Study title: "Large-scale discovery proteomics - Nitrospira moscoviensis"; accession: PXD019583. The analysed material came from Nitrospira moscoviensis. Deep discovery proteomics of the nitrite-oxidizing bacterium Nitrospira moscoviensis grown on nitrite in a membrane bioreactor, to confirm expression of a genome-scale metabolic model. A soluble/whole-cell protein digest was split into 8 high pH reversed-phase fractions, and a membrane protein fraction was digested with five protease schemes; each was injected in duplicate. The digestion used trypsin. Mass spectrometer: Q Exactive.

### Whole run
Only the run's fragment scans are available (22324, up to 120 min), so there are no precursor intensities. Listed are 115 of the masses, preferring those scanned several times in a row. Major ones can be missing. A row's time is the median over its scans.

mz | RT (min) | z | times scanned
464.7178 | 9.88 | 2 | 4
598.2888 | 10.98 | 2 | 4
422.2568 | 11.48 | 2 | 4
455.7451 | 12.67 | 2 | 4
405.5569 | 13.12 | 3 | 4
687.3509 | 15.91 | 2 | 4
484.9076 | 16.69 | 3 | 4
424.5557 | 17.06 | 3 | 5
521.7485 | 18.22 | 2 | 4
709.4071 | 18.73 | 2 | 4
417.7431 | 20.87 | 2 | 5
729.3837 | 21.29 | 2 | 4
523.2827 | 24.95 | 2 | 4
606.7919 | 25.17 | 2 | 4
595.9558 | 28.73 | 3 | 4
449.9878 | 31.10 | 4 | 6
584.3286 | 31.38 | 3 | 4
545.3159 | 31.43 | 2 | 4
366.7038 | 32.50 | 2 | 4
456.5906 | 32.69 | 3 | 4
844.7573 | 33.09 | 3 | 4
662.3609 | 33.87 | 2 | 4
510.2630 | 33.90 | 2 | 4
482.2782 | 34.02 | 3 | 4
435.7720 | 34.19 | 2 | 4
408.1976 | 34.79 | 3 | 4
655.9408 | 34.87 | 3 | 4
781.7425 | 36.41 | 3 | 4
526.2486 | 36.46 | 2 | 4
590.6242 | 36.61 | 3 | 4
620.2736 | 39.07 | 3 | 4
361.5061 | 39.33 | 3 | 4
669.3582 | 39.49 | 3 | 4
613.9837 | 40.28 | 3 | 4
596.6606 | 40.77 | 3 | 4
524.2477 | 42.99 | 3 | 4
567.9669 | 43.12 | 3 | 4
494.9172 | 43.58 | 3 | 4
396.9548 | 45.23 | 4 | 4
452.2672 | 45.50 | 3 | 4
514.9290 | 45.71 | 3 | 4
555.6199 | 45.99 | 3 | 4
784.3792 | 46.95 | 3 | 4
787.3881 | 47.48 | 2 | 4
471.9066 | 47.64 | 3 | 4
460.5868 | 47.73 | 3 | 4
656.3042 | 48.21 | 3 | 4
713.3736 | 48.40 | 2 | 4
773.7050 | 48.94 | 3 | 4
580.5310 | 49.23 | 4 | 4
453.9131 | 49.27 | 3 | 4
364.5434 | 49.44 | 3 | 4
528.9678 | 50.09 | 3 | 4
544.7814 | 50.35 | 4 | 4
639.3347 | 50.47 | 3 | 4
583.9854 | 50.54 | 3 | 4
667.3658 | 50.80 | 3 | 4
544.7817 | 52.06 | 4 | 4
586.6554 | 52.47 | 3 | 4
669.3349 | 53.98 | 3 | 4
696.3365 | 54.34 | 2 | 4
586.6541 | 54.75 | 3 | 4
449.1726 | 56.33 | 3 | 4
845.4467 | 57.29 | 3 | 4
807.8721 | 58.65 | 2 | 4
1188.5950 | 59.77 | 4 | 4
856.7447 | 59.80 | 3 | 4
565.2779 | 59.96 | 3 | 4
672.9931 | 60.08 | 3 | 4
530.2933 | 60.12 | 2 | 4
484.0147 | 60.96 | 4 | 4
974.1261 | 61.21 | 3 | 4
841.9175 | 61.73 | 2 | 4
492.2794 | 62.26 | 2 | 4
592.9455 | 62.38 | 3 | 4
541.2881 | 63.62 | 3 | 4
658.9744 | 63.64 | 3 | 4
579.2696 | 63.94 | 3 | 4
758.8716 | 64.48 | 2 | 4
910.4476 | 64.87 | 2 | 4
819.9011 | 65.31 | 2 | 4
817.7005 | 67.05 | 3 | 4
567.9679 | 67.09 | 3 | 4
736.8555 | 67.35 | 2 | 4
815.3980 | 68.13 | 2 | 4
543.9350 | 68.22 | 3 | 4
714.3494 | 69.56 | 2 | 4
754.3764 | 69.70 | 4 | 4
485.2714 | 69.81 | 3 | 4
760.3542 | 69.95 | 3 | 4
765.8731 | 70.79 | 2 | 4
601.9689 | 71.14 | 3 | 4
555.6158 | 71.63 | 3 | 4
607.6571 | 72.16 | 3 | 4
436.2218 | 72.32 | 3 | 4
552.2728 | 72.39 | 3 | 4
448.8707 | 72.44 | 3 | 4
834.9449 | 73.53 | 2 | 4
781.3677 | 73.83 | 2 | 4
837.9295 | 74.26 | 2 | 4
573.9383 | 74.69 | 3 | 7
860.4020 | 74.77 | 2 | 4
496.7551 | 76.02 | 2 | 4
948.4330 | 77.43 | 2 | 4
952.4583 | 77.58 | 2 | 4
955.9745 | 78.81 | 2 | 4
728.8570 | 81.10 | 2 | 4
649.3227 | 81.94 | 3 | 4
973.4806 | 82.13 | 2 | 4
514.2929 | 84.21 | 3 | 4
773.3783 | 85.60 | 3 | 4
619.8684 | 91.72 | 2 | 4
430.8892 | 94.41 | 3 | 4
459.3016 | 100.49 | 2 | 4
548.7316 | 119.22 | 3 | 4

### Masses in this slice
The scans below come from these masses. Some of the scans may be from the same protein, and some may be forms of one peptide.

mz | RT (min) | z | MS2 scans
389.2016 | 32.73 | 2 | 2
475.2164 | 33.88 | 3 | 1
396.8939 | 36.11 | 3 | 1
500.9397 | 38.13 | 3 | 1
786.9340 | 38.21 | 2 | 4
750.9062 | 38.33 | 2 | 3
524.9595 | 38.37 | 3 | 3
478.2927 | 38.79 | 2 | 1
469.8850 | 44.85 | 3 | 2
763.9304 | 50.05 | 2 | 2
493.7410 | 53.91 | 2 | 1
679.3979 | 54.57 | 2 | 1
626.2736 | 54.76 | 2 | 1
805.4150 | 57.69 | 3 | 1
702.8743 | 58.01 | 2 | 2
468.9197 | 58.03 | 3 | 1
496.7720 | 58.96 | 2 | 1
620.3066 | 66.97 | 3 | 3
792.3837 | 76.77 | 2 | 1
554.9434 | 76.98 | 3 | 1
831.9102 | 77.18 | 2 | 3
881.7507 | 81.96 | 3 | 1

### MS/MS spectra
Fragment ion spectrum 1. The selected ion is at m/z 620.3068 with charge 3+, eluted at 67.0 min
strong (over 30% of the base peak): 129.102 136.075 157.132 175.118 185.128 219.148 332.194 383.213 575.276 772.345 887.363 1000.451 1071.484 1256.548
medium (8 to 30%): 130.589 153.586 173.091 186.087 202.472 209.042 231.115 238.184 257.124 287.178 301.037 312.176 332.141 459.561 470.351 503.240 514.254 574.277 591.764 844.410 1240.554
Best candidate: LAFVATGQALDEEMAHR
Conf.: near certain
Peak annotations:
ion	m/z
a2	157.132
AT internal	173.091
y1	175.118
b2	185.128
GQ internal	186.087
GQA internal	257.124
y2	312.176
b3	332.194
y3	383.213
y4	514.254
y10-NH3^2	591.764
y6	772.345
y7	887.363
y8	1000.451
y9	1071.484
y11	1256.548

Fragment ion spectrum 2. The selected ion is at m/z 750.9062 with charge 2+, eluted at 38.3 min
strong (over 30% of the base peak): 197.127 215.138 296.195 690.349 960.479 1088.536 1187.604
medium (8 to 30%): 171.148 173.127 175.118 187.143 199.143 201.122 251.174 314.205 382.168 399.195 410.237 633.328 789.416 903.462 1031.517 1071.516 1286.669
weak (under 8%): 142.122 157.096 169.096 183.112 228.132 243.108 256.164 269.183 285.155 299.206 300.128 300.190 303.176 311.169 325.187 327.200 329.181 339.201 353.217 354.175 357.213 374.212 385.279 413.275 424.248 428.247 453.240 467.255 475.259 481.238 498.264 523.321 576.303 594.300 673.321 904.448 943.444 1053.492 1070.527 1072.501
Best candidate: ITVVGAGNVGGTTAQR
Conf.: near certain
Peak annotations:
ion	m/z
VG internal	157.096
VV-CO internal	171.148
TV-CO internal	173.127
y1	175.118
TV-H2O internal	183.112
a2	187.143
b2-H2O	197.127
VV internal	199.143
TV internal	201.122
b2	215.138
VGA internal	228.132
AGN internal	243.108
VVG internal	256.164
VGAG internal	285.155
b3-H2O	296.195
GAGN internal	300.128
TVV internal	300.190
y2	303.176
b3	314.205
VVGA internal	327.200
TVVG internal	357.213
y3	374.212
a4	385.279
b4	413.275
y4	475.259
b6-H2O	523.321
y5	576.303
y13^2	594.300
y6	633.328
y7-NH3	673.321
y7	690.349
y8	789.416
y9	903.462
y10	960.479
y11	1031.517
y12-H2O	1070.527
y12-NH3	1071.516
y12	1088.536
y13	1187.604
y14	1286.669

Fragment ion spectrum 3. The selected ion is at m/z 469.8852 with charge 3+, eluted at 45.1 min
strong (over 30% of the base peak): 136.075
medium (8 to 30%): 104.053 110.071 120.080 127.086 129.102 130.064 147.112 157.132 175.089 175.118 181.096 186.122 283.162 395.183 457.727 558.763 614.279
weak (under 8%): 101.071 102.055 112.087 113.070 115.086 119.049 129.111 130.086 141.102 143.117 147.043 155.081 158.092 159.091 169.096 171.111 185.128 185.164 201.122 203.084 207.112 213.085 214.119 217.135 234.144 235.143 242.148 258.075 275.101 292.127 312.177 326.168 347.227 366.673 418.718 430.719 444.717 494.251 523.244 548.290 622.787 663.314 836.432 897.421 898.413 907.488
Best candidate: YQAMSFDAYRR
Conf.: near certain
Peak annotations:
ion	m/z
immonium Q	101.071
immonium M	104.053
immonium R-NH3	112.087
immonium F	120.080
immonium Y	136.075
y1-NH3	158.092
AM-CO internal	175.089
y1	175.118
AM internal	203.084
b2-NH3	275.101
y4^2	283.162
b2	292.127
y7^2	457.727
y8^2	523.244
y4-NH3	548.290
y9^2	558.763
y10-NH3^2	614.279
y10^2	622.787
y5-NH3	663.314
y7-NH3	897.421

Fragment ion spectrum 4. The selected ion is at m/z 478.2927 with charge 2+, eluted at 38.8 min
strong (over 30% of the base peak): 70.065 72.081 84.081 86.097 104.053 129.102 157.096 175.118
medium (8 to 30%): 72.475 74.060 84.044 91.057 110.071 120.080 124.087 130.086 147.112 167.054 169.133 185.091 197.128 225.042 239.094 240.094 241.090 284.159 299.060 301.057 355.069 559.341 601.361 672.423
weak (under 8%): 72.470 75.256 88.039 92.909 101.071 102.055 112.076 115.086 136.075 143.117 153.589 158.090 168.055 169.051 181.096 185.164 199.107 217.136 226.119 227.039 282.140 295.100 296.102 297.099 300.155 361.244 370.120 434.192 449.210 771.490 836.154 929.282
Best candidate: SPVLPTTLK
Conf.: near certain
Peak annotations:
ion	m/z
immonium P	70.065
immonium V	72.081
immonium T	74.060
immonium K-NH3	84.081
immonium L/I	86.097
y1-H2O	129.102
y1-NH3	130.086
y1	147.112
a2	157.096
b2	185.091
b3	284.159
PTT internal	300.155
y3	361.244
y5	559.341
y6	672.423
y7	771.490

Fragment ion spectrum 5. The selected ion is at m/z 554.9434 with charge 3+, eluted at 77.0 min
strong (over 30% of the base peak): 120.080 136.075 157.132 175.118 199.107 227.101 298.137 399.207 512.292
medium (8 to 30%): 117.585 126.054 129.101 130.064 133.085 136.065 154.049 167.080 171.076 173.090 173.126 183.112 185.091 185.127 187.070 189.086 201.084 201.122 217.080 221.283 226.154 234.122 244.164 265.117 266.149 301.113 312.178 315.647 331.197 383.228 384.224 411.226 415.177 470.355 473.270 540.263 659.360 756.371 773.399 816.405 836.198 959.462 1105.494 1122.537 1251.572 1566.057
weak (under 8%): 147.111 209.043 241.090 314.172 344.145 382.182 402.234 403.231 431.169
Best candidate: SEPSVFSIDDLAASPK
Conf.: very likely
Peak annotations:
ion	m/z
immonium F	120.080
y1-H2O	129.101
y1	147.111
a2	189.086
b2	217.080
y2-H2O	226.154
y2	244.164
y3-NH3	314.172
y3	331.197
y4-H2O	384.224
y4	402.234
y5	473.270
y8	816.405

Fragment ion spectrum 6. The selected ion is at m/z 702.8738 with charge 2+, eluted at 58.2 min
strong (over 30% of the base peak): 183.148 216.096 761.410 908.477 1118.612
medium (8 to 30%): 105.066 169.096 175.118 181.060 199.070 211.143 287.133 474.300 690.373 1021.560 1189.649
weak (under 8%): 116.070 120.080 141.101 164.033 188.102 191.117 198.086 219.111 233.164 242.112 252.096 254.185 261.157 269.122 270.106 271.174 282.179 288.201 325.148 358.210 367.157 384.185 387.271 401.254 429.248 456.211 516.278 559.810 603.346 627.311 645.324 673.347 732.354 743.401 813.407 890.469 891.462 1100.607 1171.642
Best candidate: SQAPIFASESVIR
Conf.: near certain
Peak annotations:
ion	m/z
immonium F	120.080
AP-CO internal	141.101
AP internal	169.096
y1	175.118
PI-CO internal	183.148
a2	188.102
FA-CO internal	191.117
b2-H2O	198.086
b2-NH3	199.070
PI internal	211.143
b2	216.096
FA internal	219.111
IF-CO internal	233.164
IF internal	261.157
b3-H2O	269.122
b3-NH3	270.106
y2-NH3	271.174
API internal	282.179
b3	287.133
y2	288.201
PIF internal	358.210
b4-NH3	367.157
b4	384.185
y3	387.271
APIF internal	429.248
y4	474.300
PIFAS internal	516.278
y10^2	559.810
y5	603.346
b6-NH3	627.311
PIFASE internal	645.324
y6-NH3	673.347
y6	690.373
y7-H2O	743.401
y7	761.410
y8-H2O	890.469
y8	908.477
y9	1021.560
y10-H2O	1100.607
y10	1118.612
y11-H2O	1171.642
y11	1189.649

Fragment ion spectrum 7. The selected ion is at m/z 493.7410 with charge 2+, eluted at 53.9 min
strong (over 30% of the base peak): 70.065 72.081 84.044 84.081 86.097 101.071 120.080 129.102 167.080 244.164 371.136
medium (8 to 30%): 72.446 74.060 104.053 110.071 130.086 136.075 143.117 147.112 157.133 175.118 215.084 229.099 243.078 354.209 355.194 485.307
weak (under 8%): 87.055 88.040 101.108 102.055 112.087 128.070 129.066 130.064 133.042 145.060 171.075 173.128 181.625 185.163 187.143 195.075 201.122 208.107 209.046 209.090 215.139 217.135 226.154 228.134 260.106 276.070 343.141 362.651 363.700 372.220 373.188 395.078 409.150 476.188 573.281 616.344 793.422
Best candidate: [Gln->pyro-Glu]-QMQMIQPK
Conf.: near certain
Peak annotations:
ion	m/z
immonium P	70.065
a1	84.044
immonium K-NH3	84.081
immonium L/I	86.097
immonium Q	101.071
immonium K	101.108
immonium M	104.053
y1-H2O	129.102
y1-NH3	130.086
y1	147.112
a2	215.084
y2-H2O	226.154
b2	243.078
y2	244.164
MQ internal	260.106
a3	343.141
y3-H2O	354.209
y3-NH3	355.194
b3	371.136
y3	372.220
QMI internal	373.188
y4	485.307
y5	616.344

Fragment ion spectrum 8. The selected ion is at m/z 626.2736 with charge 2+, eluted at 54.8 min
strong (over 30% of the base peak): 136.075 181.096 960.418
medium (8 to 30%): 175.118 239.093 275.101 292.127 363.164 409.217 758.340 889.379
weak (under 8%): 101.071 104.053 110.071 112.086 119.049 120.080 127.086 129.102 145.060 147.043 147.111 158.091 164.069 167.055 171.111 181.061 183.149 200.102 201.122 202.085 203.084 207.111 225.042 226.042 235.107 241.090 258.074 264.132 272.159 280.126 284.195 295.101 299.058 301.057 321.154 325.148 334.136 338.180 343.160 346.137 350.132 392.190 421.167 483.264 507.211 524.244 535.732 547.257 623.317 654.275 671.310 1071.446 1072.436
Best candidate: YQAMSFDAYR
Conf.: near certain
Peak annotations:
ion	m/z
immonium Q	101.071
immonium M	104.053
immonium R-NH3	112.086
immonium F	120.080
immonium Y	136.075
y1-NH3	158.091
y1	175.118
QA internal	200.102
AM internal	203.084
SF-CO internal	207.111
SF internal	235.107
a2	264.132
b2-NH3	275.101
b2	292.127
y2-NH3	321.154
FDA internal	334.136
y2	338.180
b3-NH3	346.137
SFD internal	350.132
b3	363.164
y3-NH3	392.190
y3	409.217
SFDA internal	421.167
y4-NH3	507.211
y4	524.244
y9-H2O^2	535.732
y5	671.310
y6	758.340
y7	889.379
y8	960.418
y9-NH3	1071.446

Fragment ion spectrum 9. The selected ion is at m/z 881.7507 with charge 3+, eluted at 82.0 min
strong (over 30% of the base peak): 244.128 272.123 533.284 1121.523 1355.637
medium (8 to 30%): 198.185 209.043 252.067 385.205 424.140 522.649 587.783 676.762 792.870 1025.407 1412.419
Best candidate: DGVILGPYEDSAAPHPTQFDPNFR
Conf.: very likely
Peak annotations:
ion	m/z
a3	244.128
b3	272.123
b4	385.205
y4	533.284
y14^2	792.870
y9	1121.523
y11	1355.637

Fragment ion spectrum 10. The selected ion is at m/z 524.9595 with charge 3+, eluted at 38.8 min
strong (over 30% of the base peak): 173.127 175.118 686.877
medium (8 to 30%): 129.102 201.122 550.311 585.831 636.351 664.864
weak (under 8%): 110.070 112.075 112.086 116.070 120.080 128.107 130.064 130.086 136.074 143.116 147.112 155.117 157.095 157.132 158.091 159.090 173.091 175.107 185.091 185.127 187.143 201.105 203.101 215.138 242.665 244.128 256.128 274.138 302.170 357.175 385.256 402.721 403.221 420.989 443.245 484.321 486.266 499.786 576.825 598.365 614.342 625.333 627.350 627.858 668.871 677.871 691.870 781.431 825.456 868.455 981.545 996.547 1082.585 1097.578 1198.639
Best candidate: TVTTATLSGVRPVDR
Conf.: near certain
Peak annotations:
ion	m/z
immonium R-NH3	112.086
GV-CO internal	129.102
GV internal	157.095
y1-NH3	158.091
TA internal	173.091
a2	173.127
TT-CO internal	175.107
y1	175.118
TT-H2O internal	185.091
TL-CO internal	187.143
b2	201.122
TT internal	203.101
TL internal	215.138
SGV internal	244.128
TTA-H2O internal	256.128
TTA internal	274.138
b3	302.170
b4	403.221
y8^2	443.245
y4	486.266
y9^2	499.786
y10^2	550.311
y11-H2O^2	576.825
y11^2	585.831
y5-NH3	625.333
y12-H2O^2	627.350
y12^2	636.351
y13-H2O^2	677.871
y13^2	686.877
y7-NH3	781.431
y8-NH3	868.455
y9-NH3	981.545
y10-NH3	1082.585

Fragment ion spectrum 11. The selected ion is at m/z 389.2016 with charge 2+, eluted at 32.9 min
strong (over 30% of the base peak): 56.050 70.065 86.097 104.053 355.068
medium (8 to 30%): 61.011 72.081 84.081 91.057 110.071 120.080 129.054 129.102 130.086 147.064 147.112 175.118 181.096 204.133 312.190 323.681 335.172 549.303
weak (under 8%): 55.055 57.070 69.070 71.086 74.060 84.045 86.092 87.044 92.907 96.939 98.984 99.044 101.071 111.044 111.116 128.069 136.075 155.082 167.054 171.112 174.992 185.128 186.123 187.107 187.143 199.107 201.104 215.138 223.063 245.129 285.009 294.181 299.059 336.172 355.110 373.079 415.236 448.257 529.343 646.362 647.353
Best candidate: MPTLMGK
Conf.: near certain
Peak annotations:
ion	m/z
immonium P	70.065
immonium T	74.060
immonium K-NH3	84.081
immonium L/I	86.097
immonium M	104.053
y1-H2O	129.102
y1-NH3	130.086
y1	147.112
PT-CO internal	171.112
PT-H2O internal	181.096
y2-H2O	186.123
y2-NH3	187.107
TL-CO internal	187.143
PT internal	199.107
a2	201.104
y2	204.133
TL internal	215.138
LM internal	245.129
PTL-H2O internal	294.181
PTL internal	312.190
y6^2	323.681
y3	335.172
y4	448.257
y5	549.303
y6	646.362

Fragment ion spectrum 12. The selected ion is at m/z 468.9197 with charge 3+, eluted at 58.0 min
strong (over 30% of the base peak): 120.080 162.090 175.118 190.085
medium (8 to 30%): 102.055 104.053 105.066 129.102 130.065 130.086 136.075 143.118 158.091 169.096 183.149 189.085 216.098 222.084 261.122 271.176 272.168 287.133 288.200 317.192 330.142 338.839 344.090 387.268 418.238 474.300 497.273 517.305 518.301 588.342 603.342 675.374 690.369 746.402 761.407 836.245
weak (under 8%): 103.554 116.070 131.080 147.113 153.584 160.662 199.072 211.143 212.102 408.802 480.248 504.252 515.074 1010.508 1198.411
The same neutral mass as scan 6, at another charge and at about the same time. Shared peaks include scan 6's b3, y1, y2, y3, y4, y5, y6 and y7.
Best candidate: SQAPIFASESVIR
Conf.: near certain
Peak annotations:
ion	m/z
immonium E	102.055
immonium F	120.080
y1-NH3	158.091
y1	175.118
b2-NH3	199.072
b2	216.098
y2-NH3	271.176
b3	287.133
y2	288.200
y3	387.268
y4	474.300
b5-NH3	480.248
b5	497.273
y5	603.342
y6	690.369
y7	761.407

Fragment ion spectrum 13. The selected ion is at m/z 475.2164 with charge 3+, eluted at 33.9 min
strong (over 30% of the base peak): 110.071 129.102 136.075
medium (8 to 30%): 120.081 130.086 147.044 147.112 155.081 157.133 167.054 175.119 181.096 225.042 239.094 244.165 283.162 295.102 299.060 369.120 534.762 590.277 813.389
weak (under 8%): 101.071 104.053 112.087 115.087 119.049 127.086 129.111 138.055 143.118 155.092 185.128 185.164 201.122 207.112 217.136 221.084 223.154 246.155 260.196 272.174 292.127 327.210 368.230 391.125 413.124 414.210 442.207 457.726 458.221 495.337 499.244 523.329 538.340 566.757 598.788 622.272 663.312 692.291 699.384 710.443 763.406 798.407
Compared with scan 3, the neutral mass is about 15.99 Da heavier. The peaks in common include scan 3's b2, y1, y4^2 and y7^2. Moved by the same mass, divided by the ion's charge: that scan's y9^2 to 566.757.
Best candidate: YQAM[Oxidation]SFDAYRR
Conf.: near certain
Peak annotations:
ion	m/z
immonium Q	101.071
immonium M	104.053
immonium R-NH3	112.087
immonium F	120.081
immonium Y	136.075
y1	175.119
y4^2	283.162
b2	292.127
y6^2	414.210
y7^2	457.726
y9-CH4SO^2	534.762
y9^2	566.757
y10-NH3^2	622.272
y5-NH3	663.312

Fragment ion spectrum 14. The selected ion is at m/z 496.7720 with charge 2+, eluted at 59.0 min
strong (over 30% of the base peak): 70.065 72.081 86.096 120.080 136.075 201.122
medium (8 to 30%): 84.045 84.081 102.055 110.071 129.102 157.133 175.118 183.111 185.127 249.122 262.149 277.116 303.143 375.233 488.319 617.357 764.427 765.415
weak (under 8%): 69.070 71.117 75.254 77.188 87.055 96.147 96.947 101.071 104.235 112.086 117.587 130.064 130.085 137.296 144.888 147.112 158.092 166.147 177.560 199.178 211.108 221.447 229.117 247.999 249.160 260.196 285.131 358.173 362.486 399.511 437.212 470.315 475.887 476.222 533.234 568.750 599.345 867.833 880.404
Best candidate: EVFEILSR
Conf.: near certain
Peak annotations:
ion	m/z
immonium V	72.081
immonium E-H2O	84.045
immonium L/I	86.096
a1	102.055
immonium R-NH3	112.086
immonium F	120.080
y1-NH3	158.092
y1	175.118
a2	201.122
b2-H2O	211.108
b2	229.117
FE-CO internal	249.122
y2	262.149
FE internal	277.116
b3-H2O	358.173
y3	375.233
y4	488.319
y5-H2O	599.345
y5	617.357
y6	764.427

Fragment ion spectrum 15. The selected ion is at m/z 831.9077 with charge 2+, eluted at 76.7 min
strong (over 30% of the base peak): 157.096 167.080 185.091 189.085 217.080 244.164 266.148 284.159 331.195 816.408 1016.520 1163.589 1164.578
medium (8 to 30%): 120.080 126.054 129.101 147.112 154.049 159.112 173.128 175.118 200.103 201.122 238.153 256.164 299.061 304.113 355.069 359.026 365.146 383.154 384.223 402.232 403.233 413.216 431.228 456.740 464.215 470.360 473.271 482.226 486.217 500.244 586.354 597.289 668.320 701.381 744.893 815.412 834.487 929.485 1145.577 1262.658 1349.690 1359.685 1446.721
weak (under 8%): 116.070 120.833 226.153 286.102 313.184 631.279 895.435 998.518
The same neutral mass as scan 5, at another charge and at about the same time. The peaks in common include that scan's b2, y1, y2, y3, y4, y5 and y8.
Best candidate: SEPSVFSIDDLAASPK
Conf.: near certain
Peak annotations:
ion	m/z
immonium F	120.080
y1-H2O	129.101
y1	147.112
PS-CO internal	157.096
PS-H2O internal	167.080
SI-CO internal	173.128
PS internal	185.091
a2	189.085
SI internal	201.122
b2	217.080
y2-H2O	226.153
y2	244.164
LAA internal	256.164
PSV-H2O internal	266.148
PSV internal	284.159
y3-H2O	313.184
y3	331.195
b4-H2O	383.154
y4-H2O	384.223
y4	402.232
PSVF internal	431.228
y9-NH3^2	456.740
y5	473.271
b5-H2O	482.226
y10-NH3^2	500.244
y6	586.354
y7	701.381
y8	816.408
y9	929.485
y10-H2O	998.518
y10	1016.520
y11-H2O	1145.577
y11	1163.589
y12	1262.658
y13	1349.690
y14	1446.721

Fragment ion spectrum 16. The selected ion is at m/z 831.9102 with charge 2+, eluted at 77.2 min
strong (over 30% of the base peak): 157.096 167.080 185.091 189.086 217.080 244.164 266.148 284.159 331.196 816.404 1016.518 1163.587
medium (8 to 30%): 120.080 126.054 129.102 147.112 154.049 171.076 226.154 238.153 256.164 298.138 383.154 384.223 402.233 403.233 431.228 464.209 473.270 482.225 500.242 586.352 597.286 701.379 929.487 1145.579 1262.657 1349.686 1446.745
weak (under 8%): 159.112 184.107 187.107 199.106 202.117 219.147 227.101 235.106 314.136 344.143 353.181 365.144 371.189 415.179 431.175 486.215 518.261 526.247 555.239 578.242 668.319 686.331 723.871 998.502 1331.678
The same neutral mass as scan 5, in a different charge state and at about the same time. The peaks in common include scan 5's b2, y1, y2, y3, y4, y5 and y8.
Best candidate: SEPSVFSIDDLAASPK
Conf.: near certain
Peak annotations:
ion	m/z
immonium F	120.080
y1-H2O	129.102
y1	147.112
PS-CO internal	157.096
SV-CO internal	159.112
PS-H2O internal	167.080
PS internal	185.091
SV internal	187.107
a2	189.086
EP-CO internal	199.106
b2	217.080
y2-H2O	226.154
EP internal	227.101
FS internal	235.106
y2	244.164
LAA internal	256.164
PSV-H2O internal	266.148
PSV internal	284.159
b3	314.136
y3	331.196
IDD internal	344.143
DLAA internal	371.189
b4-H2O	383.154
y4-H2O	384.223
y4	402.233
DDLA internal	415.179
SIDD internal	431.175
PSVF internal	431.228
y5	473.270
b5-H2O	482.225
PSVFS internal	518.261
y6	586.352
y7	701.379
y14^2	723.871
y8	816.404
y9	929.487
y10-H2O	998.502
y10	1016.518
y11-H2O	1145.579
y11	1163.587
y12	1262.657
y13-H2O	1331.678
y13	1349.686
y14	1446.745

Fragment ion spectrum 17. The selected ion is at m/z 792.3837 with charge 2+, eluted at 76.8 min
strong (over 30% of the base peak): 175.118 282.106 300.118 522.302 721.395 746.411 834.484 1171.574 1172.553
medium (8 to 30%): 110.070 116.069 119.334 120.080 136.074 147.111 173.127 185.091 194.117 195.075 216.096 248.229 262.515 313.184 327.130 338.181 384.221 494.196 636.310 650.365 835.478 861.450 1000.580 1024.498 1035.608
Best candidate: DPSIFYDVNVTGTR
Conf.: very likely
Peak annotations:
ion	m/z
immonium F	120.080
immonium Y	136.074
y1	175.118
a2	185.091
b2-H2O	195.075
b3-H2O	282.106
b3	300.118
VNV internal	313.184
y7	746.411
y9	1024.498
y10	1171.574

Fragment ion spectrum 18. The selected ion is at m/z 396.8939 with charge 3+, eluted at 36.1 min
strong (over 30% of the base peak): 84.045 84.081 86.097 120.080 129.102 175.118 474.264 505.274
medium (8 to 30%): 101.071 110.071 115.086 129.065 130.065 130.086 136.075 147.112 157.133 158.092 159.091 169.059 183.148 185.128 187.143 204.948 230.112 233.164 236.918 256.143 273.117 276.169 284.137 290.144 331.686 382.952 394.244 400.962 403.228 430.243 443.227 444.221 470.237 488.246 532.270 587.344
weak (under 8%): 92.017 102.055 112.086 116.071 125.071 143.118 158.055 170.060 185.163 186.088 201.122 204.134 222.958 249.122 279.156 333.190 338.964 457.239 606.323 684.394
Best candidate: KFTQPLALDR
Conf.: near certain
Peak annotations:
ion	m/z
immonium Q-NH3	84.045
immonium K-NH3	84.081
immonium L/I	86.097
immonium Q	101.071
immonium R-NH3	112.086
immonium F	120.080
LA-CO internal	157.133
y1-NH3	158.092
y1	175.118
LA internal	185.128
TQ internal	230.112
FT internal	249.122
y2-NH3	273.117
b2	276.169
y2	290.144
y3	403.228
y4-NH3	457.239
y4	474.264
b4-NH3	488.246
b4	505.274
y5	587.344
y6	684.394

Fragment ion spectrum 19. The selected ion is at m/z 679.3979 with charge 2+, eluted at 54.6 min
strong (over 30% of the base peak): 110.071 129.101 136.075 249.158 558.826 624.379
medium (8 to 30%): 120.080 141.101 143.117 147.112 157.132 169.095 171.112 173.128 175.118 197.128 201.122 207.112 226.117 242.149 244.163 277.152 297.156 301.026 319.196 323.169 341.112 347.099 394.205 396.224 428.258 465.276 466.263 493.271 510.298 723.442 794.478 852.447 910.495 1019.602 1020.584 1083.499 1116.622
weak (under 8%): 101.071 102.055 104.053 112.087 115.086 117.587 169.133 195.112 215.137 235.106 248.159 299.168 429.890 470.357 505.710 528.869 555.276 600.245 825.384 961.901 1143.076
Best candidate: GLAPPQAVPVPVGR
Conf.: near certain
Peak annotations:
ion	m/z
immonium Q	101.071
immonium R-NH3	112.087
a2	143.117
b2	171.112
y1	175.118
b3	242.149
PQA internal	297.156
QAV internal	299.168
PPQ internal	323.169
APPQ internal	394.205
PQAV internal	396.224
y4	428.258
PPQAV internal	493.271
y10^2	510.298
y11^2	558.826
y6	624.379
y7	723.442
y8	794.478
y10	1019.602

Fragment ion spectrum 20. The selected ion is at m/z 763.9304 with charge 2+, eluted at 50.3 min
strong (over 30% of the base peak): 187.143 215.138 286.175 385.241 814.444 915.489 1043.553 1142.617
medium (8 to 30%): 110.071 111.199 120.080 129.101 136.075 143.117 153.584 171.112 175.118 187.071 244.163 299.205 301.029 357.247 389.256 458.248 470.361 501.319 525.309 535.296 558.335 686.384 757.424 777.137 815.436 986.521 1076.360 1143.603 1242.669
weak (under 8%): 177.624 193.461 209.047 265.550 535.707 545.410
Best candidate: TIAVVGATGAQGGGLVR
Conf.: near certain
Peak annotations:
ion	m/z
AV-CO internal	143.117
AV internal	171.112
y1	175.118
a2	187.143
b2	215.138
b3	286.175
a4	357.247
b4	385.241
y10^2	458.248
y5	501.319
y6	558.335
y7	686.384
y8	757.424
y9	814.444
y10	915.489
y11	986.521
y12	1043.553
y13	1142.617

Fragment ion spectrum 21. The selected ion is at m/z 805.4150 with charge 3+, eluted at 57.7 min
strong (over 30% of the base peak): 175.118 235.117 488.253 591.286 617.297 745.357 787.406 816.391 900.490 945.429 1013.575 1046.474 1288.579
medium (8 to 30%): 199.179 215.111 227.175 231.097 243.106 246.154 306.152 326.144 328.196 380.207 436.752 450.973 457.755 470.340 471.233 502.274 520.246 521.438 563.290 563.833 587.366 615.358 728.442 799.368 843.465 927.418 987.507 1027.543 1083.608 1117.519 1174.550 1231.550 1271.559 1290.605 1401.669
Best candidate: AVDPHAPVIILGGGATEAQENQAR
Conf.: near certain
Peak annotations:
ion	m/z
y1	175.118
II-CO internal	199.179
NQ-CO internal	215.111
II internal	227.175
TE internal	231.097
PH internal	235.117
NQ internal	243.106
y2	246.154
PHA internal	306.152
y4-NH3	471.233
y4	488.253
PHAPV internal	502.274
b5	520.246
a6	563.290
b11^2	563.833
b6	591.286
PHAPVI internal	615.358
y5	617.297
y6	745.357
b8	787.406
y7-NH3	799.368
y7	816.391
b9	900.490
y8-H2O	927.418
y8	945.429
b10	1013.575
y9	1046.474
y10	1117.519
y11	1174.550
y12	1231.550
y13-NH3	1271.559
y13	1288.579
y14	1401.669

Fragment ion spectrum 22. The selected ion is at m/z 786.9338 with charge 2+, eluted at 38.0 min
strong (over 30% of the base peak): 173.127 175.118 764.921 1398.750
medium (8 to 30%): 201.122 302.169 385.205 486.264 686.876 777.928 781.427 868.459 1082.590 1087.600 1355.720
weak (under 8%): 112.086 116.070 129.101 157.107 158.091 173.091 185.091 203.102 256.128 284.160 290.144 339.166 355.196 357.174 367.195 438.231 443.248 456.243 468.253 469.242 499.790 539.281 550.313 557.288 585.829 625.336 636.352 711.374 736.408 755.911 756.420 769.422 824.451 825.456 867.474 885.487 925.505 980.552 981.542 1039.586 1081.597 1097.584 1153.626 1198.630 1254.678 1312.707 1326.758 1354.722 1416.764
Same neutral mass as scan 10, at another charge. Shared peaks include that scan's y1, y4, y8^2, y9^2, y10^2, y11^2, y12^2 and y13^2.
Best candidate: TVTTATLSGVRPVDR
Conf.: near certain
Peak annotations:
ion	m/z
immonium R-NH3	112.086
y1-H2O	157.107
y1-NH3	158.091
TA internal	173.091
a2	173.127
y1	175.118
TT-H2O internal	185.091
b2	201.122
TT internal	203.102
b3-H2O	284.160
y2	290.144
b3	302.169
b4-H2O	385.205
y8^2	443.248
b5-H2O	456.243
y4-H2O	468.253
y4-NH3	469.242
y4	486.264
y9^2	499.790
y10^2	550.313
b6-H2O	557.288
y11^2	585.829
y5-NH3	625.336
y12^2	636.352
y13^2	686.876
y14^2	736.408
prec-H2O^2	777.928
y7-NH3	781.427
y8-H2O	867.474
y8-NH3	868.459
y8	885.487
y9-H2O	980.552
y9-NH3	981.542
y10-H2O	1081.597
y10-NH3	1082.590
b11	1087.600
y11-NH3	1153.626
y12-NH3	1254.678
y13-H2O	1354.722
y13-NH3	1355.720
b14	1398.750

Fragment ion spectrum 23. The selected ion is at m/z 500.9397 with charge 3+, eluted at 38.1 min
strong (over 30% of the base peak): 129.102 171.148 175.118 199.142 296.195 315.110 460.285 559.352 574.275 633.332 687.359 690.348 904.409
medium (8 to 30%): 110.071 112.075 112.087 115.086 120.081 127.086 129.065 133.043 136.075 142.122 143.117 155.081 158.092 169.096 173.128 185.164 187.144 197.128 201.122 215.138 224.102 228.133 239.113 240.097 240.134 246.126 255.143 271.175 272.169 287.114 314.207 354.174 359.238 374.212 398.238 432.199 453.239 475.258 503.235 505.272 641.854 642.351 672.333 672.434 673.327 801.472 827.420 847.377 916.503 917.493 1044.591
The same neutral mass as scan 2, in a different charge state and at about the same time. Recurring here: scan 2's b2, b3, y1, y3, y4, y6 and y7.
Best candidate: ITVVGAGNVGGTTAQR
Conf.: very likely
Peak annotations:
ion	m/z
immonium R-NH3	112.087
y1-NH3	158.092
y1	175.118
a2	187.144
b2-H2O	197.128
b2	215.138
VGA internal	228.133
b3-H2O	296.195
b3	314.207
y3	374.212
y4	475.258
y6	633.332
y7-H2O	672.333
y7-NH3	673.327
y7	690.348
Likely also present: VVQQKDELVTALR, charge 3, m/z 500.29; its peaks: b2 199.142, y3 359.238, y4 460.285, y5 559.352, y6 672.434, b7 827.420, y8 916.503

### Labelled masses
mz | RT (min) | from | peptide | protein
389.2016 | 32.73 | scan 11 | MPTLMGK | NMRAL
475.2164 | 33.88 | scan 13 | YQAM[Oxidation]SFDAYRR | NMRAL
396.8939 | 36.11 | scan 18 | KFTQPLALDR | EVE domain-containing protein (A0A0K2GIL6)
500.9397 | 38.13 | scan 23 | ITVVGAGNVGGTTAQR | mdh
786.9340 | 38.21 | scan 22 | TVTTATLSGVRPVDR | Lipoprotein (A0A0K2GG27)
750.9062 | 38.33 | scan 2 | ITVVGAGNVGGTTAQR | mdh
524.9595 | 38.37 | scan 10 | TVTTATLSGVRPVDR | Lipoprotein (A0A0K2GG27)
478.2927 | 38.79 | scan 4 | SPVLPTTLK | Putative Helicase (A0A0K2GFK9)
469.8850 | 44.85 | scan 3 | YQAMSFDAYRR | NMRAL
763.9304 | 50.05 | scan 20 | TIAVVGATGAQGGGLVR | NMRAL
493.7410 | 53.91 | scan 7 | [Gln->pyro-Glu]-QMQMIQPK | oxaA
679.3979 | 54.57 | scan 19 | GLAPPQAVPVPVGR | cobU
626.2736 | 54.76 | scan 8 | YQAMSFDAYR | NMRAL
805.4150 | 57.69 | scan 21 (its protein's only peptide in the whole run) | AVDPHAPVIILGGGATEAQENQAR | Putative Response regulator, CheY-like (A0A0K2GIW9) (rests on one peptide)
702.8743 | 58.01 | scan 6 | SQAPIFASESVIR | BFN domain-containing protein (A0A0K2GBD7)
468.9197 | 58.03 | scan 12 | SQAPIFASESVIR | BFN domain-containing protein (A0A0K2GBD7)
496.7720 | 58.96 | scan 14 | EVFEILSR | dfrA
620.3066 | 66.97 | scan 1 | LAFVATGQALDEEMAHR | cobU
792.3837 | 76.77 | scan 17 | DPSIFYDVNVTGTR | dfrA
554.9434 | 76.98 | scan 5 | SEPSVFSIDDLAASPK | EVE domain-containing protein (A0A0K2GIL6)
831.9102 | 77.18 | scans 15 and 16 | SEPSVFSIDDLAASPK | EVE domain-containing protein (A0A0K2GIL6)
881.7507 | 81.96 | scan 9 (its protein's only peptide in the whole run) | DGVILGPYEDSAAPHPTQFDPNFR | Putative pentaheme cytochrome c (A0A0K2GGB1) (rests on one peptide)

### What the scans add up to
- Scans 1 and 19: 2 peptides of Adenosylcobinamide kinase (cobU, A0A0K2GBB1). These scans cover residues 30-43 and 72-88 of its 214 residues.
- Scans 3, 8, 11, 13 and 20: 4 peptides of NmrA-like family domain-containing protein 1 (NMRAL, A0A0K2GHQ7). These scans cover residues 6-22, 130-136 and 250-260 of its 316 residues.
- Scans 5, 15, 16 and 18: 2 peptides of EVE domain-containing protein (NITMOv2_4415, A0A0K2GIL6). These scans cover residues 19-34 and 117-126 of its 164 residues.
- Scans 14 and 17: 2 peptides of Putative dihydroflavonol-4-reductase (dfrA, A0A0K2G7R6). These scans cover residues 81-94 and 237-244 of its 327 residues.